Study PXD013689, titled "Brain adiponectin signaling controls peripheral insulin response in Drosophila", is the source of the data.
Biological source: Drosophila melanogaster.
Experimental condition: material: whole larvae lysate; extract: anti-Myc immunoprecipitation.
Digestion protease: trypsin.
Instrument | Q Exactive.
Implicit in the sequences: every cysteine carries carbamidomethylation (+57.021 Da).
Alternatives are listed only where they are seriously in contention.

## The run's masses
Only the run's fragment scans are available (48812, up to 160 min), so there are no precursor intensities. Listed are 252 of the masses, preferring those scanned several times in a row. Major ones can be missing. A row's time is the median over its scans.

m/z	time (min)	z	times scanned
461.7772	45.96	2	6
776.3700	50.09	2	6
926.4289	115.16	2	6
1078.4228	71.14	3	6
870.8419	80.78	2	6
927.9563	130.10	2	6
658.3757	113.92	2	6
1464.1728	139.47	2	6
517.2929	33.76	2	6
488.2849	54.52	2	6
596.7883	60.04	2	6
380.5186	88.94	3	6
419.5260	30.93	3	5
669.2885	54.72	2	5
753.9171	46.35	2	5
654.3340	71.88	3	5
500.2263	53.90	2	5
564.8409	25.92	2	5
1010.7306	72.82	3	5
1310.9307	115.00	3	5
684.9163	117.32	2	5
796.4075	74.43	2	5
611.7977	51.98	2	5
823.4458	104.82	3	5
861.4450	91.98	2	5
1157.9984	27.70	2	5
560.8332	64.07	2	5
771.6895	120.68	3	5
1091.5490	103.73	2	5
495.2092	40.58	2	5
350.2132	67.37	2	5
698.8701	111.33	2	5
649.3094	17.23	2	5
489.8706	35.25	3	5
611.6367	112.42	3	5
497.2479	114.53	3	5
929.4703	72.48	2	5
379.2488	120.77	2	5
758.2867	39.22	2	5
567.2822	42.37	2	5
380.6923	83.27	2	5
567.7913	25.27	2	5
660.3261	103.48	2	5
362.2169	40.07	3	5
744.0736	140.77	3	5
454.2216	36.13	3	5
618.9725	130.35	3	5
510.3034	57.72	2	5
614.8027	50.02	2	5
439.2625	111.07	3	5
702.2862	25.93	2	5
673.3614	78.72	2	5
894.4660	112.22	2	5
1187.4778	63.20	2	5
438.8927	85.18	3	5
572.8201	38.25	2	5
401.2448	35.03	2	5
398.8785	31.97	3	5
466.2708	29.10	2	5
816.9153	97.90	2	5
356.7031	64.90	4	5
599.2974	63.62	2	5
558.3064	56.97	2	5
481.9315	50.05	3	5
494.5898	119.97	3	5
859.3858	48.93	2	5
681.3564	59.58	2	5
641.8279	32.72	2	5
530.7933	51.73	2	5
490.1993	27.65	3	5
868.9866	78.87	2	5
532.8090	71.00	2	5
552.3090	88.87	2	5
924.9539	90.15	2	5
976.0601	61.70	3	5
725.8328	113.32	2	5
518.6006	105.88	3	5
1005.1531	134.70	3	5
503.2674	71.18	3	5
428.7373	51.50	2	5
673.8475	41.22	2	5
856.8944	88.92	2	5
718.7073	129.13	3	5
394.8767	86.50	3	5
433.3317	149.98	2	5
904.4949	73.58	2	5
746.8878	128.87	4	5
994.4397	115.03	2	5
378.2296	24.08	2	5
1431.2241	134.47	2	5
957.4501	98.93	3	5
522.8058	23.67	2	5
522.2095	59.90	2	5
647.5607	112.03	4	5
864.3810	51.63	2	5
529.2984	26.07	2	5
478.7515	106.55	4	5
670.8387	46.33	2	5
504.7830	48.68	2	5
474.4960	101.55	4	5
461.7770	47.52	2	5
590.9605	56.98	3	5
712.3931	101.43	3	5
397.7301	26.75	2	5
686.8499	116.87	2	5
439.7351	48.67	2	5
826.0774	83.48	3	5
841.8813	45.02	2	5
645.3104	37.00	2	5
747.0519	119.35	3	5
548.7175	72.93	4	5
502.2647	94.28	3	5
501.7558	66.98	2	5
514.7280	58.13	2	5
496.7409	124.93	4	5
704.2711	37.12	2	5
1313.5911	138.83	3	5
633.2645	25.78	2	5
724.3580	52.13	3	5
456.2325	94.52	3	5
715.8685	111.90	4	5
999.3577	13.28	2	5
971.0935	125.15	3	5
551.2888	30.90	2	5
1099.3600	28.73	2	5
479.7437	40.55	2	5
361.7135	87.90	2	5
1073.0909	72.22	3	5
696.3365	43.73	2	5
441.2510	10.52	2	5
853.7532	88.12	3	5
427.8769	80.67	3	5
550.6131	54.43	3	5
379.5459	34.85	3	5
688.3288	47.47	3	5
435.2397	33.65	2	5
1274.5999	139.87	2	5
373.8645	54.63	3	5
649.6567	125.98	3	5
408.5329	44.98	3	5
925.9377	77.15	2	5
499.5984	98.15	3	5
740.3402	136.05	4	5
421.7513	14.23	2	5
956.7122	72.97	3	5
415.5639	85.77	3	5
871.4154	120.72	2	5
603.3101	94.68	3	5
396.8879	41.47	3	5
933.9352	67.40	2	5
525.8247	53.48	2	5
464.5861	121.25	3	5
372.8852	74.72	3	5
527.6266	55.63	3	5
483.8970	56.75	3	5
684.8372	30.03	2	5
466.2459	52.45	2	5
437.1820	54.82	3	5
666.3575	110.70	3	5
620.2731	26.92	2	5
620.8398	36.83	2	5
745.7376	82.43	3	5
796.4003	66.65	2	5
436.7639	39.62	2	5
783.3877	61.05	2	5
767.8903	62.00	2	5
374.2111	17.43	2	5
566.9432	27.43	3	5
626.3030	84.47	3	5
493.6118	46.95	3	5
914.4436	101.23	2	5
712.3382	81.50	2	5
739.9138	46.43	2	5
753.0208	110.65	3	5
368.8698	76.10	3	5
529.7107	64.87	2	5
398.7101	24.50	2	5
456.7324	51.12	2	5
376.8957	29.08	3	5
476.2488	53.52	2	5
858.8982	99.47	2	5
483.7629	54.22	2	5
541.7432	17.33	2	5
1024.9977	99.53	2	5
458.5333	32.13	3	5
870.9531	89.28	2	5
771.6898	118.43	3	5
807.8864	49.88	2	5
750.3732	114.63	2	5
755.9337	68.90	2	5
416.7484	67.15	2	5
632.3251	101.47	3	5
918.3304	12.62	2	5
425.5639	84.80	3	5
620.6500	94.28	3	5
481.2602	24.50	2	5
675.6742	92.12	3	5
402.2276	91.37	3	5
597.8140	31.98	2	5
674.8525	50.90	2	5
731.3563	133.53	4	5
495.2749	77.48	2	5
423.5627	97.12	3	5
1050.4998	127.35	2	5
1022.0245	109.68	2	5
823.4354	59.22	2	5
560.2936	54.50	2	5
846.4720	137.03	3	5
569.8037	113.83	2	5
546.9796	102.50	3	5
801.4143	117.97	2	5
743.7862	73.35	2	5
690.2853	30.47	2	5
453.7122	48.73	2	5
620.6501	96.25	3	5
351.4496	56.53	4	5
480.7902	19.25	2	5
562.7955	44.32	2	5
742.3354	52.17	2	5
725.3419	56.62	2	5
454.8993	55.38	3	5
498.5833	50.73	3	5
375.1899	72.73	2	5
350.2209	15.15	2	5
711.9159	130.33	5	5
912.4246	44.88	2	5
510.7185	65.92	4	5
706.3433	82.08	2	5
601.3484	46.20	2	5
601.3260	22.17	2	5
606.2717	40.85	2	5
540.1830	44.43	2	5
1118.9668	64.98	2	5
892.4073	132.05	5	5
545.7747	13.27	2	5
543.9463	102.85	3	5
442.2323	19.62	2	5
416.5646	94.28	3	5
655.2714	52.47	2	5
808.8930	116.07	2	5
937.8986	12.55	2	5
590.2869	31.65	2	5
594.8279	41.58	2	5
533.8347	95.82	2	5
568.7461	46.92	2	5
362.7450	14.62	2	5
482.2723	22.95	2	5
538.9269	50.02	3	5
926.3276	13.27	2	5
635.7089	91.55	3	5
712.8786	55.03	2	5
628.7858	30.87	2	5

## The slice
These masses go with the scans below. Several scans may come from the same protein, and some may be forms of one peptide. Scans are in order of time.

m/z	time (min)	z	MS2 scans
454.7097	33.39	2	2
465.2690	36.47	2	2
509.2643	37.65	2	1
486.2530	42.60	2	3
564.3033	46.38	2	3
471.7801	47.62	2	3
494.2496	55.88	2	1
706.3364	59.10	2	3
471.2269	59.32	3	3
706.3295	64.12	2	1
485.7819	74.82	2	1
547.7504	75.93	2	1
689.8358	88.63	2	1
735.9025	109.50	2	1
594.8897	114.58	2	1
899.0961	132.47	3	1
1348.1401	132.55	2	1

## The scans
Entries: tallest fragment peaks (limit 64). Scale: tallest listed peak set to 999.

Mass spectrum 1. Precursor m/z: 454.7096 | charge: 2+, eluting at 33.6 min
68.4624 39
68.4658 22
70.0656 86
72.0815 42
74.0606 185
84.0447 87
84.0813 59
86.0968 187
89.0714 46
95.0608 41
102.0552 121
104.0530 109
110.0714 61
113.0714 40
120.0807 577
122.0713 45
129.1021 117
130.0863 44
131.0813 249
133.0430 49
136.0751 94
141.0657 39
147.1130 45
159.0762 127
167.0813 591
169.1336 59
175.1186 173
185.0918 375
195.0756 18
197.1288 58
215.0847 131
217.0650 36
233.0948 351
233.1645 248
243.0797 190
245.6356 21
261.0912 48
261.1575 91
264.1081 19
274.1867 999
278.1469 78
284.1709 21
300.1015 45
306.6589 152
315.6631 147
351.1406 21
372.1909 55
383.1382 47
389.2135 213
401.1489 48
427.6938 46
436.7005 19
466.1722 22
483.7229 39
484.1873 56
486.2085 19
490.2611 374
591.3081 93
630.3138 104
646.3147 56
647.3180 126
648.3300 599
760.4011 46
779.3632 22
Matched peaks: immonium V (72.0815); immonium T (74.0606); immonium E-H2O (84.0447); a_1 (102.0552); immonium M (104.0530); GT-CO internal (131.0813); GT-H2O internal (141.0657); GT internal (159.0762); y_1 (175.1186); a_2 (233.0948); b_2-H2O (243.0797); y_4^2+ (245.6356); b_2 (261.0912); y_2 (274.1867); b_3-H2O (300.1015); y_6-H2O^2+ (315.6631); y_3-NH3 (372.1909); y_3 (389.2135); b_4-H2O (401.1489); y_4 (490.2611); y_5 (591.3081); y_6-H2O (630.3138); y_6 (648.3300); y_7 (779.3632)
Candidate: EMGTTDVR
Confidence: 99%

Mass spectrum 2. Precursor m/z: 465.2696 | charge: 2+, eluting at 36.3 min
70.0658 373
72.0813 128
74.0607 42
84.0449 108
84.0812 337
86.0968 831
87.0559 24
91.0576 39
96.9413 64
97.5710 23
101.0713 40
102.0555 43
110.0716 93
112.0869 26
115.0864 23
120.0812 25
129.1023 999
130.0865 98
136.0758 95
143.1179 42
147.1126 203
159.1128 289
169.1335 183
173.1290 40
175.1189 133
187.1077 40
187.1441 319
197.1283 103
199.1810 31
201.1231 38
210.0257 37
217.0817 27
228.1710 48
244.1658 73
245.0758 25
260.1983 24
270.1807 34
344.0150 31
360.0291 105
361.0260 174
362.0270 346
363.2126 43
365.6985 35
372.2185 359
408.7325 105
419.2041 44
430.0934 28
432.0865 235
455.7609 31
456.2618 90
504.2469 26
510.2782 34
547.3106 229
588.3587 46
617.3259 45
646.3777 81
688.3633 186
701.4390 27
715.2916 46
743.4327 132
Matched peaks: immonium P (70.0658); immonium V (72.0813); immonium T (74.0607); immonium K-NH3 (84.0812); y_1-H2O (129.1023); y_1-NH3 (130.0865); y_1 (147.1126); a_2 (159.1128); b_2 (187.1077); y_2 (244.1658); y_7-H2O^2+ (363.2126); y_7^2+ (372.2185); parent-H2O^2+ (456.2618); y_5 (547.3106); y_6 (646.3777); y_7 (743.4327)
Candidate: SVPVTTTPK
Confidence: 98%

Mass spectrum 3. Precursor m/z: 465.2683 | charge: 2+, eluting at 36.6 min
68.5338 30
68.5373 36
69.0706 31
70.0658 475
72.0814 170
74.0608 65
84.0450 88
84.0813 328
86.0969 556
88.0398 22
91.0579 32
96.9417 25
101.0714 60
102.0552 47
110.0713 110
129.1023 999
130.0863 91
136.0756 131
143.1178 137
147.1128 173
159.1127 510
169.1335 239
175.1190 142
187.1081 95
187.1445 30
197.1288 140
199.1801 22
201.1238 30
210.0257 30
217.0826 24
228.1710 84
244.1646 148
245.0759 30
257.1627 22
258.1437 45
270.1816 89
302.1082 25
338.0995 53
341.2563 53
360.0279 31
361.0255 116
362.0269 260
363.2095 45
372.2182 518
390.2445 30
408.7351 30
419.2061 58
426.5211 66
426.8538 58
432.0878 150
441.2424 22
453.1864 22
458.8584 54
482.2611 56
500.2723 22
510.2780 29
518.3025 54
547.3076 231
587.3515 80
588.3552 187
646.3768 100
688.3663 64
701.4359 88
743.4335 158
The same precursor as scan 2 and at about the same time. Shared peaks include scan 2's b_2, y_1, y_2, y_5, y_6, y_7 and y_7^2+.
Matched peaks: immonium P (70.0658); immonium V (72.0814); immonium T (74.0608); immonium K-NH3 (84.0813); y_1-H2O (129.1023); y_1-NH3 (130.0863); y_1 (147.1128); a_2 (159.1127); b_2 (187.1081); y_2 (244.1646); y_7-H2O^2+ (363.2095); y_7^2+ (372.2182); PVTTT internal (500.2723); y_5 (547.3076); y_6 (646.3768); y_7 (743.4335)
Candidate: SVPVTTTPK
Confidence: 98%

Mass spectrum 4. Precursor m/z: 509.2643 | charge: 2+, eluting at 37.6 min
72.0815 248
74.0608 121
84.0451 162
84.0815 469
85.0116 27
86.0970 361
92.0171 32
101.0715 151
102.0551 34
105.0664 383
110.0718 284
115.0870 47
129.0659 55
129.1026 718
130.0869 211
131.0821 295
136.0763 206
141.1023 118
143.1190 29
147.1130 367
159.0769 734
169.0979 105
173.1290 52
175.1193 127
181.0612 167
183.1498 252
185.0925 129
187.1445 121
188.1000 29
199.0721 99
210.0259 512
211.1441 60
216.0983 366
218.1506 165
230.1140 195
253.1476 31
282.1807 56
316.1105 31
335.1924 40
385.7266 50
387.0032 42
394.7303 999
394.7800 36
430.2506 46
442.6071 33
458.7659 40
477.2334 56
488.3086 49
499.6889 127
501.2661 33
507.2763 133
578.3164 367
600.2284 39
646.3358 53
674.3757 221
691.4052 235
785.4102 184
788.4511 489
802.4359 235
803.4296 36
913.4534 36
Matched peaks: immonium V (72.0815); immonium E-H2O (84.0451); immonium K-NH3 (84.0815); immonium L/I (86.0970); immonium Q (101.0715); immonium E (102.0551); y_1-H2O (129.1026); y_1-NH3 (130.0869); y_1 (147.1130); b_2-NH3 (199.0721); b_2 (216.0983); y_4 (488.3086); y_6 (674.3757); y_7-NH3 (785.4102); y_7 (802.4359)
Candidate: SQQGEELVK
Confidence: 70%

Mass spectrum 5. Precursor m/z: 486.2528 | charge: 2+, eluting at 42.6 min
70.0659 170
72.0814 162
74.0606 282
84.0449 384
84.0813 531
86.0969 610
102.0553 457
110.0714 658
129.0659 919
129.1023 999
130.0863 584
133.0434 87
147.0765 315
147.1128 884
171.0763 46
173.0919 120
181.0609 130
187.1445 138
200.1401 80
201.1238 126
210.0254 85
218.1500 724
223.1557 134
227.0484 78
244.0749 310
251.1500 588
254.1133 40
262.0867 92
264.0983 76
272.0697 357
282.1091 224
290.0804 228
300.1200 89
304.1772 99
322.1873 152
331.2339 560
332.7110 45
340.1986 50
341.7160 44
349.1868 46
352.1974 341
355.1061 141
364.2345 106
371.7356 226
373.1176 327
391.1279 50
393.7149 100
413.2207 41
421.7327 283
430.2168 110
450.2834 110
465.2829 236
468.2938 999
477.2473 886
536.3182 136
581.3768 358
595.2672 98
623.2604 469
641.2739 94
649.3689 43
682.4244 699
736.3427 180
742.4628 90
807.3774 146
Matched peaks: immonium T (74.0606); immonium E-H2O (84.0449); immonium K-NH3 (84.0813); immonium L/I (86.0969); a_1 (102.0553); immonium H (110.0714); y_1-H2O (129.1023); y_1-NH3 (130.0863); immonium C(cam) (133.0434); y_1 (147.1128); y_2-H2O (200.1401); y_2-NH3 (201.1238); y_2 (218.1500); IH-CO internal (223.1557); IH internal (251.1500); a_2 (262.0867); b_2-H2O (272.0697); b_2 (290.0804); HLA internal (322.1873); y_3 (331.2339); y_6-H2O^2+ (332.7110); y_6^2+ (341.7160); TIH internal (352.1974); IHL internal (364.2345); b_3-H2O (373.1176); b_3 (391.1279); y_7-NH3^2+ (413.2207); y_7^2+ (421.7327); y_4-H2O (450.2834); TIHL internal (465.2829); y_4 (468.2938); parent-H2O^2+ (477.2473); y_5 (581.3768); b_5-H2O (623.2604); b_5 (641.2739); y_6 (682.4244); b_6-H2O (736.3427); b_7-H2O (807.3774)
Candidate: ECTIHLAK
Confidence: 99%

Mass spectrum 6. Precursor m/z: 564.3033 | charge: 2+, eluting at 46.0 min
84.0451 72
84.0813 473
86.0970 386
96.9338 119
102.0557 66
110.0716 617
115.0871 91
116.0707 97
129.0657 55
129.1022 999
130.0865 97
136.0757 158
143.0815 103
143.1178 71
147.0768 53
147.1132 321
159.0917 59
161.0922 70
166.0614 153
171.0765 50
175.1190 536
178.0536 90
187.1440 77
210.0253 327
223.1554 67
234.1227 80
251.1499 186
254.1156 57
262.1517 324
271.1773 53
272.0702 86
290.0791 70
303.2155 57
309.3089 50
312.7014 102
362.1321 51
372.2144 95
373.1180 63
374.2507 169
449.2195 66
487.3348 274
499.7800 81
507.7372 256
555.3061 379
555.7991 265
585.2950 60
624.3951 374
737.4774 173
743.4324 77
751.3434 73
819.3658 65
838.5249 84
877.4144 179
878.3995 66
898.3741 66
Against scan 5, the neutral mass is about 156.10 Da heavier. The peaks in common include that scan's b_2. Moved by the same mass: that scan's y_1 to 303.2155 (y_2 here), y_2 to 374.2507 (y_3 here), y_3 to 487.3348 (y_4 here), y_4 to 624.3951 (y_5 here), y_5 to 737.4774 (y_6 here).
Matched peaks: immonium E-H2O (84.0451); immonium K-NH3 (84.0813); immonium L/I (86.0970); a_1 (102.0557); immonium H (110.0716); y_1 (175.1190); IH-CO internal (223.1554); IH internal (251.1499); b_2-H2O (272.0702); b_2 (290.0791); y_2 (303.2155); y_5^2+ (312.7014); b_3-H2O (373.1180); y_3 (374.2507); y_4 (487.3348); y_8^2+ (499.7800); y_5 (624.3951); y_6 (737.4774); y_7 (838.5249)
Candidate: ECTIHLAKR
Confidence: 99%

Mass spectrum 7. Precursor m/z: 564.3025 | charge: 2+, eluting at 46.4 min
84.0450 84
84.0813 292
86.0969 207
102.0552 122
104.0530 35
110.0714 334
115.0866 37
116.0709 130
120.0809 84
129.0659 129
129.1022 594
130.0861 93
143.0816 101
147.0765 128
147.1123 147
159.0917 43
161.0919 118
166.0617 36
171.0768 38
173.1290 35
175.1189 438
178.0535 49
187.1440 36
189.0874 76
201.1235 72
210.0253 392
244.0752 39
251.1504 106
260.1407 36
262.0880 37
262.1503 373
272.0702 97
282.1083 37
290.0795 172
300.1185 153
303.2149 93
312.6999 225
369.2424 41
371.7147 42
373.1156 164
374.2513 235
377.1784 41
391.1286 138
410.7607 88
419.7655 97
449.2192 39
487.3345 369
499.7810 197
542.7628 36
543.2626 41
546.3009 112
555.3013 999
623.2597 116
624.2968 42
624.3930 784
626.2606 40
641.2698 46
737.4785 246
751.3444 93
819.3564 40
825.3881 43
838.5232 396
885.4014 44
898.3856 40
The same precursor as scan 6 and at about the same time. The peaks in common include scan 6's y_2, y_3, y_4, y_5, y_5^2+, y_6, y_7 and y_8^2+.
Matched peaks: immonium E-H2O (84.0450); immonium K-NH3 (84.0813); immonium L/I (86.0969); a_1 (102.0552); immonium H (110.0714); y_1 (175.1189); IH internal (251.1504); a_2 (262.0880); b_2-H2O (272.0702); b_2 (290.0795); y_2 (303.2149); y_5^2+ (312.6999); y_6^2+ (369.2424); b_3-H2O (373.1156); y_3 (374.2513); b_3 (391.1286); y_7-H2O^2+ (410.7607); y_7^2+ (419.7655); y_4 (487.3345); y_8^2+ (499.7810); parent-H2O^2+ (555.3013); b_5-H2O (623.2597); y_5 (624.3930); b_5 (641.2698); y_6 (737.4785); b_7 (825.3881); y_7 (838.5232)
Candidate: ECTIHLAKR
Confidence: 99%

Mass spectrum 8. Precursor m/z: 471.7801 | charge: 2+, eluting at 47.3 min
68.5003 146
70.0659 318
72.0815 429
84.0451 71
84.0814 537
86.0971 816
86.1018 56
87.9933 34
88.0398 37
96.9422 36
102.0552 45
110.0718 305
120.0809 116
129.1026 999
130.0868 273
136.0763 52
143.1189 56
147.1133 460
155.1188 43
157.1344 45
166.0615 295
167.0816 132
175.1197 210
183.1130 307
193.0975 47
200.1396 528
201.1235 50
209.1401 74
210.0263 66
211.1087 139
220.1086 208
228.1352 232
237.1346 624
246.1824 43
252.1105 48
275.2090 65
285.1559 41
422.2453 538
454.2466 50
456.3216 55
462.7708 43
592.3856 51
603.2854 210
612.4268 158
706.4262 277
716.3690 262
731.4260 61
Matched peaks: immonium V (72.0815); immonium K-NH3 (84.0814); immonium L/I (86.0971); immonium H (110.0718); immonium F (120.0809); y_1-H2O (129.1026); y_1-NH3 (130.0868); y_1 (147.1133); NI-CO internal (200.1396); a_2 (209.1401); NI internal (228.1352); b_2 (237.1346); HN internal (252.1105); y_2 (275.2090); NIG internal (285.1559); y_7^2+ (422.2453); parent-H2O^2+ (462.7708); y_5 (592.3856); y_6 (706.4262)
Candidate: VHNIGFKK
Confidence: 98%

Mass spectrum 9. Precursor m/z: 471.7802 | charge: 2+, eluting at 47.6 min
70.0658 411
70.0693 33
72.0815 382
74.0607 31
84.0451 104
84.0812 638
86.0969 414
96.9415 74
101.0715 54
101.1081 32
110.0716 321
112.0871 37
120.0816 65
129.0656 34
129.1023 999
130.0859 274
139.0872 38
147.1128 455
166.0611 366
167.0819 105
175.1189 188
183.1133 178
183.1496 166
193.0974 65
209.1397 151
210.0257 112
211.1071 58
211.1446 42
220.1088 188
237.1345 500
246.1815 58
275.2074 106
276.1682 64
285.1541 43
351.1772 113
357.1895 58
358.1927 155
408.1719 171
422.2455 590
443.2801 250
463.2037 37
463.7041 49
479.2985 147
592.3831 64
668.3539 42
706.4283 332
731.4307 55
Same precursor as scan 8 and at about the same time. Recurring here: that scan's b_2, y_1, y_2, y_5, y_6 and y_7^2+.
Matched peaks: immonium V (72.0815); immonium K-NH3 (84.0812); immonium L/I (86.0969); immonium K (101.1081); immonium H (110.0716); immonium F (120.0816); y_1-H2O (129.1023); y_1-NH3 (130.0859); y_1 (147.1128); a_2 (209.1397); b_2 (237.1345); y_2 (275.2074); FK internal (276.1682); NIG internal (285.1541); b_3 (351.1772); y_7^2+ (422.2455); y_4 (479.2985); y_5 (592.3831); b_6 (668.3539); y_6 (706.4283)
Candidate: VHNIGFKK
Confidence: 99%

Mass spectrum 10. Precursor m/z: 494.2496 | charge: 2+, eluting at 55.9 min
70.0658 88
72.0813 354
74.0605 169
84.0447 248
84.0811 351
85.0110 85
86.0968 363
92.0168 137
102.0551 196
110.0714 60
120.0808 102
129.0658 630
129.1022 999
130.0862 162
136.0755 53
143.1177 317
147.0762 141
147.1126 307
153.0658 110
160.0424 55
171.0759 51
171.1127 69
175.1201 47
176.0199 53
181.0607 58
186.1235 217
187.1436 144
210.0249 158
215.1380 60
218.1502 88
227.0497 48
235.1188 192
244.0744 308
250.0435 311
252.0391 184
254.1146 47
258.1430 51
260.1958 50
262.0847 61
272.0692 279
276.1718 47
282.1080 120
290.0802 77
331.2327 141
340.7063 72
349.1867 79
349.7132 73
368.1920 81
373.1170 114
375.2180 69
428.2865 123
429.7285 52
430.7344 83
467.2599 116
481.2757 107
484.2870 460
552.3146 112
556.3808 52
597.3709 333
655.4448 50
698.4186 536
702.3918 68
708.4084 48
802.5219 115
Compared with scan 5, this peptide measures about 15.99 Da heavier. Shared peaks include that scan's b_2, y_1, y_2 and y_3. Shifted by that mass, divided by the ion's charge: scan 5's y_4 to 484.2870, y_5 to 597.3709, y_6 to 698.4186, y_6^2+ to 349.7132, y_7^2+ to 429.7285.
Matched peaks: immonium T (74.0605); immonium E-H2O (84.0447); immonium K-NH3 (84.0811); immonium L/I (86.0968); a_1 (102.0551); immonium H (110.0714); y_1-H2O (129.1022); y_1-NH3 (130.0862); y_1 (147.1126); y_2 (218.1502); a_2 (262.0847); b_2-H2O (272.0692); b_2 (290.0802); y_3 (331.2327); y_6-H2O^2+ (340.7063); y_6^2+ (349.7132); TIH(+15.99) internal (368.1920); b_3-H2O (373.1170); y_7^2+ (429.7285); y_4-NH3 (467.2599); TIH(+15.99)L internal (481.2757); y_4 (484.2870); y_5 (597.3709); y_6 (698.4186)
Candidate: ECTIH(+15.99)LAK
Confidence: 90%

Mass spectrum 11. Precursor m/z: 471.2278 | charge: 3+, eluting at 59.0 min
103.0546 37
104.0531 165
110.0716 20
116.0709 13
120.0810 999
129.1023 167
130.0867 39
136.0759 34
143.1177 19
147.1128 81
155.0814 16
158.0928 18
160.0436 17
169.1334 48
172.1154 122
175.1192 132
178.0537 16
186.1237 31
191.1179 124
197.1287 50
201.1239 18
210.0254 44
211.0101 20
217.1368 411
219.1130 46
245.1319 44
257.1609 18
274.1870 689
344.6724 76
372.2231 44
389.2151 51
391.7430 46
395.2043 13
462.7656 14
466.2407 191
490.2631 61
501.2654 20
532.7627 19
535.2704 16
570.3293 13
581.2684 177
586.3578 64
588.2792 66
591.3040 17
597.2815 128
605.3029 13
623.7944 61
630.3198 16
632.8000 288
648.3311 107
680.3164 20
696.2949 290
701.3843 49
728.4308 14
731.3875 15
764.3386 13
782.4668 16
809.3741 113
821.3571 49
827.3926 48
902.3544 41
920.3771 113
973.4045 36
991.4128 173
Against scan 1, this peptide measures about 503.26 Da heavier. Shared peaks include scan 1's y_1, y_2, y_3, y_4, y_5 and y_6. Shifted by that mass: that scan's b_2 to 764.3386 (b_6 here).
Matched peaks: immonium M (104.0531); immonium F (120.0810); y_1-NH3 (158.0928); y_1 (175.1192); a_2 (191.1179); b_2 (219.1130); y_2-NH3 (257.1609); y_2 (274.1870); y_3 (389.2151); y_4 (490.2631); y_9^2+ (532.7627); y_10-H2O^2+ (588.2792); y_5 (591.3040); y_10^2+ (597.2815); y_11-H2O^2+ (623.7944); y_6-H2O (630.3198); y_11^2+ (632.8000); y_6 (648.3311); b_6 (764.3386); b_7 (821.3571)
Candidate: FAEREMGTTDVR
Confidence: 99%

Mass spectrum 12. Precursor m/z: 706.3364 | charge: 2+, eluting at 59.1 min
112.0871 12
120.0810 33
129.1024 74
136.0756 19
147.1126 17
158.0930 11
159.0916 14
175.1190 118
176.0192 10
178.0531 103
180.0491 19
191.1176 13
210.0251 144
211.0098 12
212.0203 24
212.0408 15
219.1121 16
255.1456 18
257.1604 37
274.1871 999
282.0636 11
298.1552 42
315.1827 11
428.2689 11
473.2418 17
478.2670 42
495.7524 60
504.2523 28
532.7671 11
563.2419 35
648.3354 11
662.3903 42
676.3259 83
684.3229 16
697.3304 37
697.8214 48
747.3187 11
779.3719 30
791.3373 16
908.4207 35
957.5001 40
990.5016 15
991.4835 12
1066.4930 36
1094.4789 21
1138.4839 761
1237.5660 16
The same neutral mass as scan 11, in a different charge state and at about the same time. Shared peaks include that scan's b_2, y_1, y_2, y_6 and y_9^2+.
Matched peaks: immonium R-NH3 (112.0871); immonium F (120.0810); y_1-NH3 (158.0930); y_1 (175.1190); a_2 (191.1176); b_2 (219.1121); y_2-NH3 (257.1604); y_2 (274.1871); y_4-NH3 (473.2418); b_4 (504.2523); y_9^2+ (532.7671); y_6 (648.3354); parent-H2O^2+ (697.3304); parent-NH3^2+ (697.8214); b_6-NH3 (747.3187); y_7 (779.3719); y_8 (908.4207); b_10 (1138.4839); b_11 (1237.5660)
Candidate: FAEREMGTTDVR
Confidence: 99%

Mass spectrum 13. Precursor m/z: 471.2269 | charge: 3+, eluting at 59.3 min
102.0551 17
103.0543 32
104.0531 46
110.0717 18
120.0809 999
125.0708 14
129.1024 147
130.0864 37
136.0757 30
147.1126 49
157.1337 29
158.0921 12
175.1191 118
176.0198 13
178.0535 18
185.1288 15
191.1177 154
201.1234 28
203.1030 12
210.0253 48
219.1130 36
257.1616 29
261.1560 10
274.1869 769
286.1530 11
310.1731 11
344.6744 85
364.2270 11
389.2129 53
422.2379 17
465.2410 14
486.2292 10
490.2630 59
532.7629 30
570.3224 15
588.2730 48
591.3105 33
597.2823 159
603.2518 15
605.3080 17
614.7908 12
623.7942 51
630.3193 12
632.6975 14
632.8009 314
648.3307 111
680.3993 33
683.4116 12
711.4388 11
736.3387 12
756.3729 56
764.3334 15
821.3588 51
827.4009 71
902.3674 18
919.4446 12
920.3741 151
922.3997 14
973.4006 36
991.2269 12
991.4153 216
The same neutral mass as scan 12, in a different charge state and at about the same time. The peaks in common include that scan's b_2, y_1, y_2, y_6 and y_9^2+.
Matched peaks: immonium E (102.0551); immonium M (104.0531); immonium F (120.0809); y_1-NH3 (158.0921); y_1 (175.1191); a_2 (191.1177); TT internal (203.1030); b_2 (219.1130); y_2-NH3 (257.1616); y_2 (274.1869); ER internal (286.1530); y_3 (389.2129); AERE internal (486.2292); y_4 (490.2630); y_9^2+ (532.7629); y_10-H2O^2+ (588.2730); y_5 (591.3105); y_10^2+ (597.2823); y_11-H2O^2+ (623.7942); y_6-H2O (630.3193); y_11^2+ (632.8009); y_6 (648.3307); b_6 (764.3334); b_7 (821.3588); b_8 (922.3997)
Candidate: FAEREMGTTDVR
Confidence: 99%

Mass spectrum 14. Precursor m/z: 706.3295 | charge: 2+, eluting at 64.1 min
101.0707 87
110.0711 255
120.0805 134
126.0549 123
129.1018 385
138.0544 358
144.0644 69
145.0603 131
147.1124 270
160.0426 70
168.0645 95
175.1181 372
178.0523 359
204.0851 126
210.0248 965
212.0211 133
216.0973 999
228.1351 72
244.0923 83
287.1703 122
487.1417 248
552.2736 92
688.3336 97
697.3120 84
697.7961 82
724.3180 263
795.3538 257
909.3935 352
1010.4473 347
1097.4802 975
Matched peaks: immonium F (120.0805); b_2 (145.0603); y_1 (175.1181); b_3 (216.0973); GAV internal (228.1351); AGD internal (244.0923); y_4 (552.2736); b_8 (688.3336); parent-H2O^2+ (697.3120); parent-NH3^2+ (697.7961); y_6 (724.3180); y_7 (795.3538); y_8 (909.3935); y_9 (1010.4473); y_10 (1097.4802)
Candidate: SGAVSTNAGDEFTR
Confidence: 99%

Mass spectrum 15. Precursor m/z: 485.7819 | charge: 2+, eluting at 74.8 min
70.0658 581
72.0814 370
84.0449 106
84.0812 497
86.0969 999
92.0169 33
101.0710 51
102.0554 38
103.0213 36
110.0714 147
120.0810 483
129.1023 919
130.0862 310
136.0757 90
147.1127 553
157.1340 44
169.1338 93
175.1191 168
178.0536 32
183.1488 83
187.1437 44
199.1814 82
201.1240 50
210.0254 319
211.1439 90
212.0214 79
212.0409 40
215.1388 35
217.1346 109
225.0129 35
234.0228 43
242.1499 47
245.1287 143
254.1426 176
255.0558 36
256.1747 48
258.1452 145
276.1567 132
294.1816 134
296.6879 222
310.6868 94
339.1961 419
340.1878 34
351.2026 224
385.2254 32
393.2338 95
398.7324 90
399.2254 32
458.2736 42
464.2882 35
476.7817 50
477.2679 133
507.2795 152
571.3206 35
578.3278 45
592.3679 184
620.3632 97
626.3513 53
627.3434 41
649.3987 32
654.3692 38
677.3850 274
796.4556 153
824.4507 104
Matched peaks: immonium V (72.0814); immonium K-NH3 (84.0812); immonium L/I (86.0969); immonium H (110.0714); immonium F (120.0810); y_1-H2O (129.1023); y_1-NH3 (130.0862); y_1 (147.1127); b_4^2+ (254.1426); b_2 (256.1747); y_2 (294.1816); b_5^2+ (310.6868); b_6^2+ (339.1961); y_3 (351.2026); b_3 (393.2338); y_4 (464.2882); parent-H2O^2+ (476.7817); parent-NH3^2+ (477.2679); b_4 (507.2795); y_5 (578.3278); a_5 (592.3679); b_5 (620.3632); b_6 (677.3850); a_7 (796.4556); b_7 (824.4507)
Candidate: RVHNIGFK
Confidence: 99%

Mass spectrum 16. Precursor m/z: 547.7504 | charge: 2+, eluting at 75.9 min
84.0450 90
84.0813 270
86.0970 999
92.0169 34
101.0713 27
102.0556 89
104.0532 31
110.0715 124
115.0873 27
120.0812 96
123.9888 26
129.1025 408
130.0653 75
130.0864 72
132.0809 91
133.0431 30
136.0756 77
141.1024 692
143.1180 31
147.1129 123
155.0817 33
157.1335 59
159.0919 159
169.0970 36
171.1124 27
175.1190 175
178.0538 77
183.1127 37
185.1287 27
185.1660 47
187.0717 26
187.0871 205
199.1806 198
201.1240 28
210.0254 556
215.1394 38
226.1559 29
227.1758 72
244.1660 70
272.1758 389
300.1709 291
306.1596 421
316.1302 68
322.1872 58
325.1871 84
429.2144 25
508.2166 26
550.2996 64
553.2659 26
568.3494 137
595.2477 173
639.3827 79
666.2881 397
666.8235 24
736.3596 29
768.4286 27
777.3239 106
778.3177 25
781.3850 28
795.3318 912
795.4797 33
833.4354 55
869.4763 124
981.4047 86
Matched peaks: immonium E-H2O (84.0450); immonium L/I (86.0970); immonium E (102.0556); immonium M (104.0532); immonium W (159.0919); y_1 (175.1190); a_2 (272.1758); b_2 (300.1709); y_2 (306.1596); WE internal (316.1302); b_3 (429.2144); y_4 (508.2166); y_5 (595.2477); y_6 (666.2881); y_7-H2O (777.3239); y_7 (795.3318); y_8 (981.4047)
Candidate: LWEASSDMR
Confidence: 99%

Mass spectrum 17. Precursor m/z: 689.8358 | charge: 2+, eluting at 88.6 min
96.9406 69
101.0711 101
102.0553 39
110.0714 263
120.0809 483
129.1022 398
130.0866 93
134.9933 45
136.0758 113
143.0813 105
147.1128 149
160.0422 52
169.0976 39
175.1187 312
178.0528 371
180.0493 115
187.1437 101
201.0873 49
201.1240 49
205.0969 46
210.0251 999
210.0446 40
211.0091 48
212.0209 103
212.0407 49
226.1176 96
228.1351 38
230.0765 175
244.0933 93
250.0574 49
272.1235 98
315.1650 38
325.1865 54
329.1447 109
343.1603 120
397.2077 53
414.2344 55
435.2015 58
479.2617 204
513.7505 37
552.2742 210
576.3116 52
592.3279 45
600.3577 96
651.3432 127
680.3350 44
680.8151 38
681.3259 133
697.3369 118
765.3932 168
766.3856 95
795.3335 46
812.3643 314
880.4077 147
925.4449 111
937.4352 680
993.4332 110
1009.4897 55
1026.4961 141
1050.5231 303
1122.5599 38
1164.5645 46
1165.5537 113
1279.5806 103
Matched peaks: immonium Q (101.0711); immonium E (102.0553); immonium H (110.0714); immonium F (120.0809); y_1 (175.1187); b_2 (205.0969); b_4-H2O (435.2015); y_8^2+ (513.7505); parent-NH3^2+ (680.8151); b_6 (681.3259); y_5 (697.3369); y_6-NH3 (795.3335); y_6 (812.3643); y_7 (925.4449); y_8 (1026.4961)
Candidate: FGFTIDEQQHR isolated at M+1
Confidence: 99%

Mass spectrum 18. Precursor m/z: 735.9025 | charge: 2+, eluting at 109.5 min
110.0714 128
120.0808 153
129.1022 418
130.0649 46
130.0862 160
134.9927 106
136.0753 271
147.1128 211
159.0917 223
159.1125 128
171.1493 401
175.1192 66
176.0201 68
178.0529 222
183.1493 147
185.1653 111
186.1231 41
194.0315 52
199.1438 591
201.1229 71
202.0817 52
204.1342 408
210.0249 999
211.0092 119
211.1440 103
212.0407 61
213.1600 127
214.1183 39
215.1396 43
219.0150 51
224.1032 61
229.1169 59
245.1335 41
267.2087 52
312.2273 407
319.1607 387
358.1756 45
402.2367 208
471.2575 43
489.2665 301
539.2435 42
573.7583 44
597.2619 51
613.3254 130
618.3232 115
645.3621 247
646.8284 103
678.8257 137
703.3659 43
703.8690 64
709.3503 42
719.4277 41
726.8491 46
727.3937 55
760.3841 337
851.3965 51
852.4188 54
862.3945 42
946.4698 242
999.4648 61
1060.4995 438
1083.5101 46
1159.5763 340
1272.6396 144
Matched peaks: y_1-H2O (129.1022); y_1-NH3 (130.0862); y_1 (147.1128); immonium W (159.0917); a_2 (171.1493); VI-CO internal (185.1653); VN-CO internal (186.1231); b_2 (199.1438); y_2-NH3 (201.1229); VI internal (213.1600); VN internal (214.1183); b_3 (312.2273); y_4 (402.2367); y_5-H2O (471.2575); y_5 (489.2665); y_7 (645.3621); parent-NH3^2+ (727.3937); y_8 (760.3841); y_9 (946.4698); y_10 (1060.4995); y_11 (1159.5763); y_12 (1272.6396)
Candidate: VVIVNWDGVSPSAK
Confidence: 99%

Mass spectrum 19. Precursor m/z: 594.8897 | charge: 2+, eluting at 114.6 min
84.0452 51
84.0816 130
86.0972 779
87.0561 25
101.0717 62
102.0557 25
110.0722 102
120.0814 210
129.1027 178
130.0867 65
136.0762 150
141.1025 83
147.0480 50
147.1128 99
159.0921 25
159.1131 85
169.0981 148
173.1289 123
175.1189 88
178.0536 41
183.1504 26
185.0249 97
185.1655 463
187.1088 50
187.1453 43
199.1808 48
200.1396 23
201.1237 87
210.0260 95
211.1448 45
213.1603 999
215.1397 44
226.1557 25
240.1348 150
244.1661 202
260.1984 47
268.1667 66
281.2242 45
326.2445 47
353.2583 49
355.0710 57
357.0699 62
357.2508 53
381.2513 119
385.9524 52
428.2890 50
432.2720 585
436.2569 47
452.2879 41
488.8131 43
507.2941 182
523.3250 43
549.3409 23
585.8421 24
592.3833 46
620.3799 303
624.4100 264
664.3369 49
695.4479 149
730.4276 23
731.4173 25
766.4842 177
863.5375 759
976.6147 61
Matched peaks: immonium K-NH3 (84.0816); immonium L/I (86.0972); y_1-H2O (129.1027); y_1-NH3 (130.0867); PA-CO internal (141.1025); y_1 (147.1128); PA internal (169.0981); LP-CO internal (183.1504); a_2 (185.1655); LP internal (211.1448); b_2 (213.1603); y_2-H2O (226.1557); PAA internal (240.1348); y_2 (244.1661); APV internal (268.1667); b_3 (326.2445); y_3 (357.2508); PVAL internal (381.2513); y_4 (428.2890); y_9^2+ (432.2720); PAAPV internal (436.2569); y_10^2+ (488.8131); PAAPVA internal (507.2941); y_6 (624.4100); y_7 (695.4479); y_8 (766.4842); y_9 (863.5375); y_10 (976.6147)
Candidate: VLLPAAPVALPK
Confidence: 99%

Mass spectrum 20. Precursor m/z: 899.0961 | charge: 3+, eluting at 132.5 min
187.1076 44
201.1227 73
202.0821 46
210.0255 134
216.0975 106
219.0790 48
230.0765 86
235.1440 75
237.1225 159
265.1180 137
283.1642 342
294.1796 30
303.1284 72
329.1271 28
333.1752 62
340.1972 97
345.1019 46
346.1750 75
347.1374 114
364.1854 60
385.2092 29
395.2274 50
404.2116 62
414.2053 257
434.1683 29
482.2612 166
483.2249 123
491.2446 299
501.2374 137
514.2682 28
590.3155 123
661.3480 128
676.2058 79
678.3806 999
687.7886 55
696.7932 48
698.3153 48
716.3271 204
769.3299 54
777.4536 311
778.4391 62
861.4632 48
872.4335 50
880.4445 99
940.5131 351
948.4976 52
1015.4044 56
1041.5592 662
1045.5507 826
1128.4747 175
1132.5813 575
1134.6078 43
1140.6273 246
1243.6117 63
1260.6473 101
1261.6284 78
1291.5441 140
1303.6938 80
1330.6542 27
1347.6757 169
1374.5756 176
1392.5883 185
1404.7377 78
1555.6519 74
Matched peaks: VS internal (187.1076); VT internal (201.1227); a_2 (202.0821); b_2 (230.0765); YT-CO internal (237.1225); YT internal (265.1180); y_2 (294.1796); PNK internal (340.1972); b_3 (345.1019); TYV-H2O internal (346.1750); TYV internal (364.1854); PVST internal (385.2092); y_3 (395.2274); y_4 (482.2612); y_6-NH3 (661.3480); b_6 (676.2058); y_6 (678.3806); b_12-H2O^2+ (687.7886); b_12^2+ (696.7932); b_13-H2O^2+ (769.3299); y_7 (777.4536); y_8 (940.5131); b_9 (1015.4044); y_9 (1041.5592); y_18-NH3^2+ (1045.5507); b_10 (1128.4747); y_10 (1140.6273); b_11 (1291.5441); y_11 (1303.6938); b_12-H2O (1374.5756); b_12 (1392.5883); y_12 (1404.7377); b_13 (1555.6519)
Candidate: NDDEDSPNKLYTYVTYVPVSTFK
Confidence: 99%

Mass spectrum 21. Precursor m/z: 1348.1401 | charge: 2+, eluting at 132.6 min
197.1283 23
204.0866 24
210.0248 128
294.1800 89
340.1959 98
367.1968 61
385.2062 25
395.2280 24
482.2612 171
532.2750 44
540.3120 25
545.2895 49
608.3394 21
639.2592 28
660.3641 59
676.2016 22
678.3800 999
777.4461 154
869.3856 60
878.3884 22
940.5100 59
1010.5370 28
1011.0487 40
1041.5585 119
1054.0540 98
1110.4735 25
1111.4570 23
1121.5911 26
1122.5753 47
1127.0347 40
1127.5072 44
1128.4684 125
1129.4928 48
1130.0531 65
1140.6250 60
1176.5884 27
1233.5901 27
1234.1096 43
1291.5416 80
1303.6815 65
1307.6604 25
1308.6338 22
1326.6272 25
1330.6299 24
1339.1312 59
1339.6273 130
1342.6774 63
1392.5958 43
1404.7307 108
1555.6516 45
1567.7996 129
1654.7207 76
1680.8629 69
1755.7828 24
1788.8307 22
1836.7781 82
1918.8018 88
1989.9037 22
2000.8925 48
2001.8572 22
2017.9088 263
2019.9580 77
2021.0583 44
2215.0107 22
The same neutral mass as scan 20, at another charge and at about the same time. Recurring here: scan 20's y_4, y_6, y_7, y_8, y_9, y_10, y_11 and y_12.
Matched peaks: VP internal (197.1283); y_2 (294.1800); PNK internal (340.1959); PVST internal (385.2062); y_3 (395.2280); y_4 (482.2612); PVSTF internal (532.2750); y_6-H2O (660.3641); b_6 (676.2016); y_6 (678.3800); y_7 (777.4461); b_15-H2O^2+ (869.3856); b_15^2+ (878.3884); y_8 (940.5100); y_17^2+ (1010.5370); y_9 (1041.5585); y_18^2+ (1054.0540); b_10-H2O (1110.4735); b_10-NH3 (1111.4570); b_10 (1128.4684); y_10 (1140.6250); y_21^2+ (1233.5901); b_11 (1291.5416); y_11 (1303.6815); parent-H2O^2+ (1339.1312); parent-NH3^2+ (1339.6273); b_12 (1392.5958); y_12 (1404.7307); b_13 (1555.6516); y_13 (1567.7996); b_14 (1654.7207); y_14 (1680.8629); b_15 (1755.7828); b_16 (1918.8018); a_17 (1989.9037); b_17-NH3 (2000.8925); b_17 (2017.9088)
Candidate: NDDEDSPNKLYTYVTYVPVSTFK
Confidence: 99%

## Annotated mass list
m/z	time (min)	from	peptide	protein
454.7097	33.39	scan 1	EMGTTDVR	RpL31
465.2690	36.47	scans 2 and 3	SVPVTTTPK	l(3)mbn
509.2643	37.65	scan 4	SQQGEELVK (uncertain)	Spase25, if the peptide is right
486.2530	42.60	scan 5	ECTIHLAK	RpL31
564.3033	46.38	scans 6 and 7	ECTIHLAKR	RpL31
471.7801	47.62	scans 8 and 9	VHNIGFKK	RpL31
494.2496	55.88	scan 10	ECTIH(+15.99)LAK	RpL31
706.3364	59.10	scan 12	FAEREMGTTDVR	RpL31
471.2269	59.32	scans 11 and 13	FAEREMGTTDVR	RpL31
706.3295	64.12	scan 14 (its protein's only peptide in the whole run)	SGAVSTNAGDEFTR	Cyp4e2 (rests on one peptide)
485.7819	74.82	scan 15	RVHNIGFK	RpL31
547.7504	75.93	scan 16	LWEASSDMR	Spase25
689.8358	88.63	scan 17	FGFTIDEQQHR isolated at M+1	l(3)mbn
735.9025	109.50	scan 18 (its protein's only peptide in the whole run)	VVIVNWDGVSPSAK	regucalcin-RD (rests on one peptide)
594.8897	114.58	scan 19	VLLPAAPVALPK	l(3)mbn
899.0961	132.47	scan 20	NDDEDSPNKLYTYVTYVPVSTFK	RpL31
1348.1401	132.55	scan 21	NDDEDSPNKLYTYVTYVPVSTFK	RpL31

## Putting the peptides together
- Scans 1, 5, 6, 7, 8, 9, 10, 11, 12, 13, 15, 20 and 21: 7 peptides of Large ribosomal subunit protein eL31 (RpL31, Q9V597). These scans cover residues 21-37, 49-60 and 90-112 of its 124 residues.
- Scans 2, 3, 17 and 19: 3 peptides of Protein lethal(3)malignant blood neoplasm 1 (l(3)mbn, P52302). These scans cover residues 33-43 and 97-117 of its 653 residues.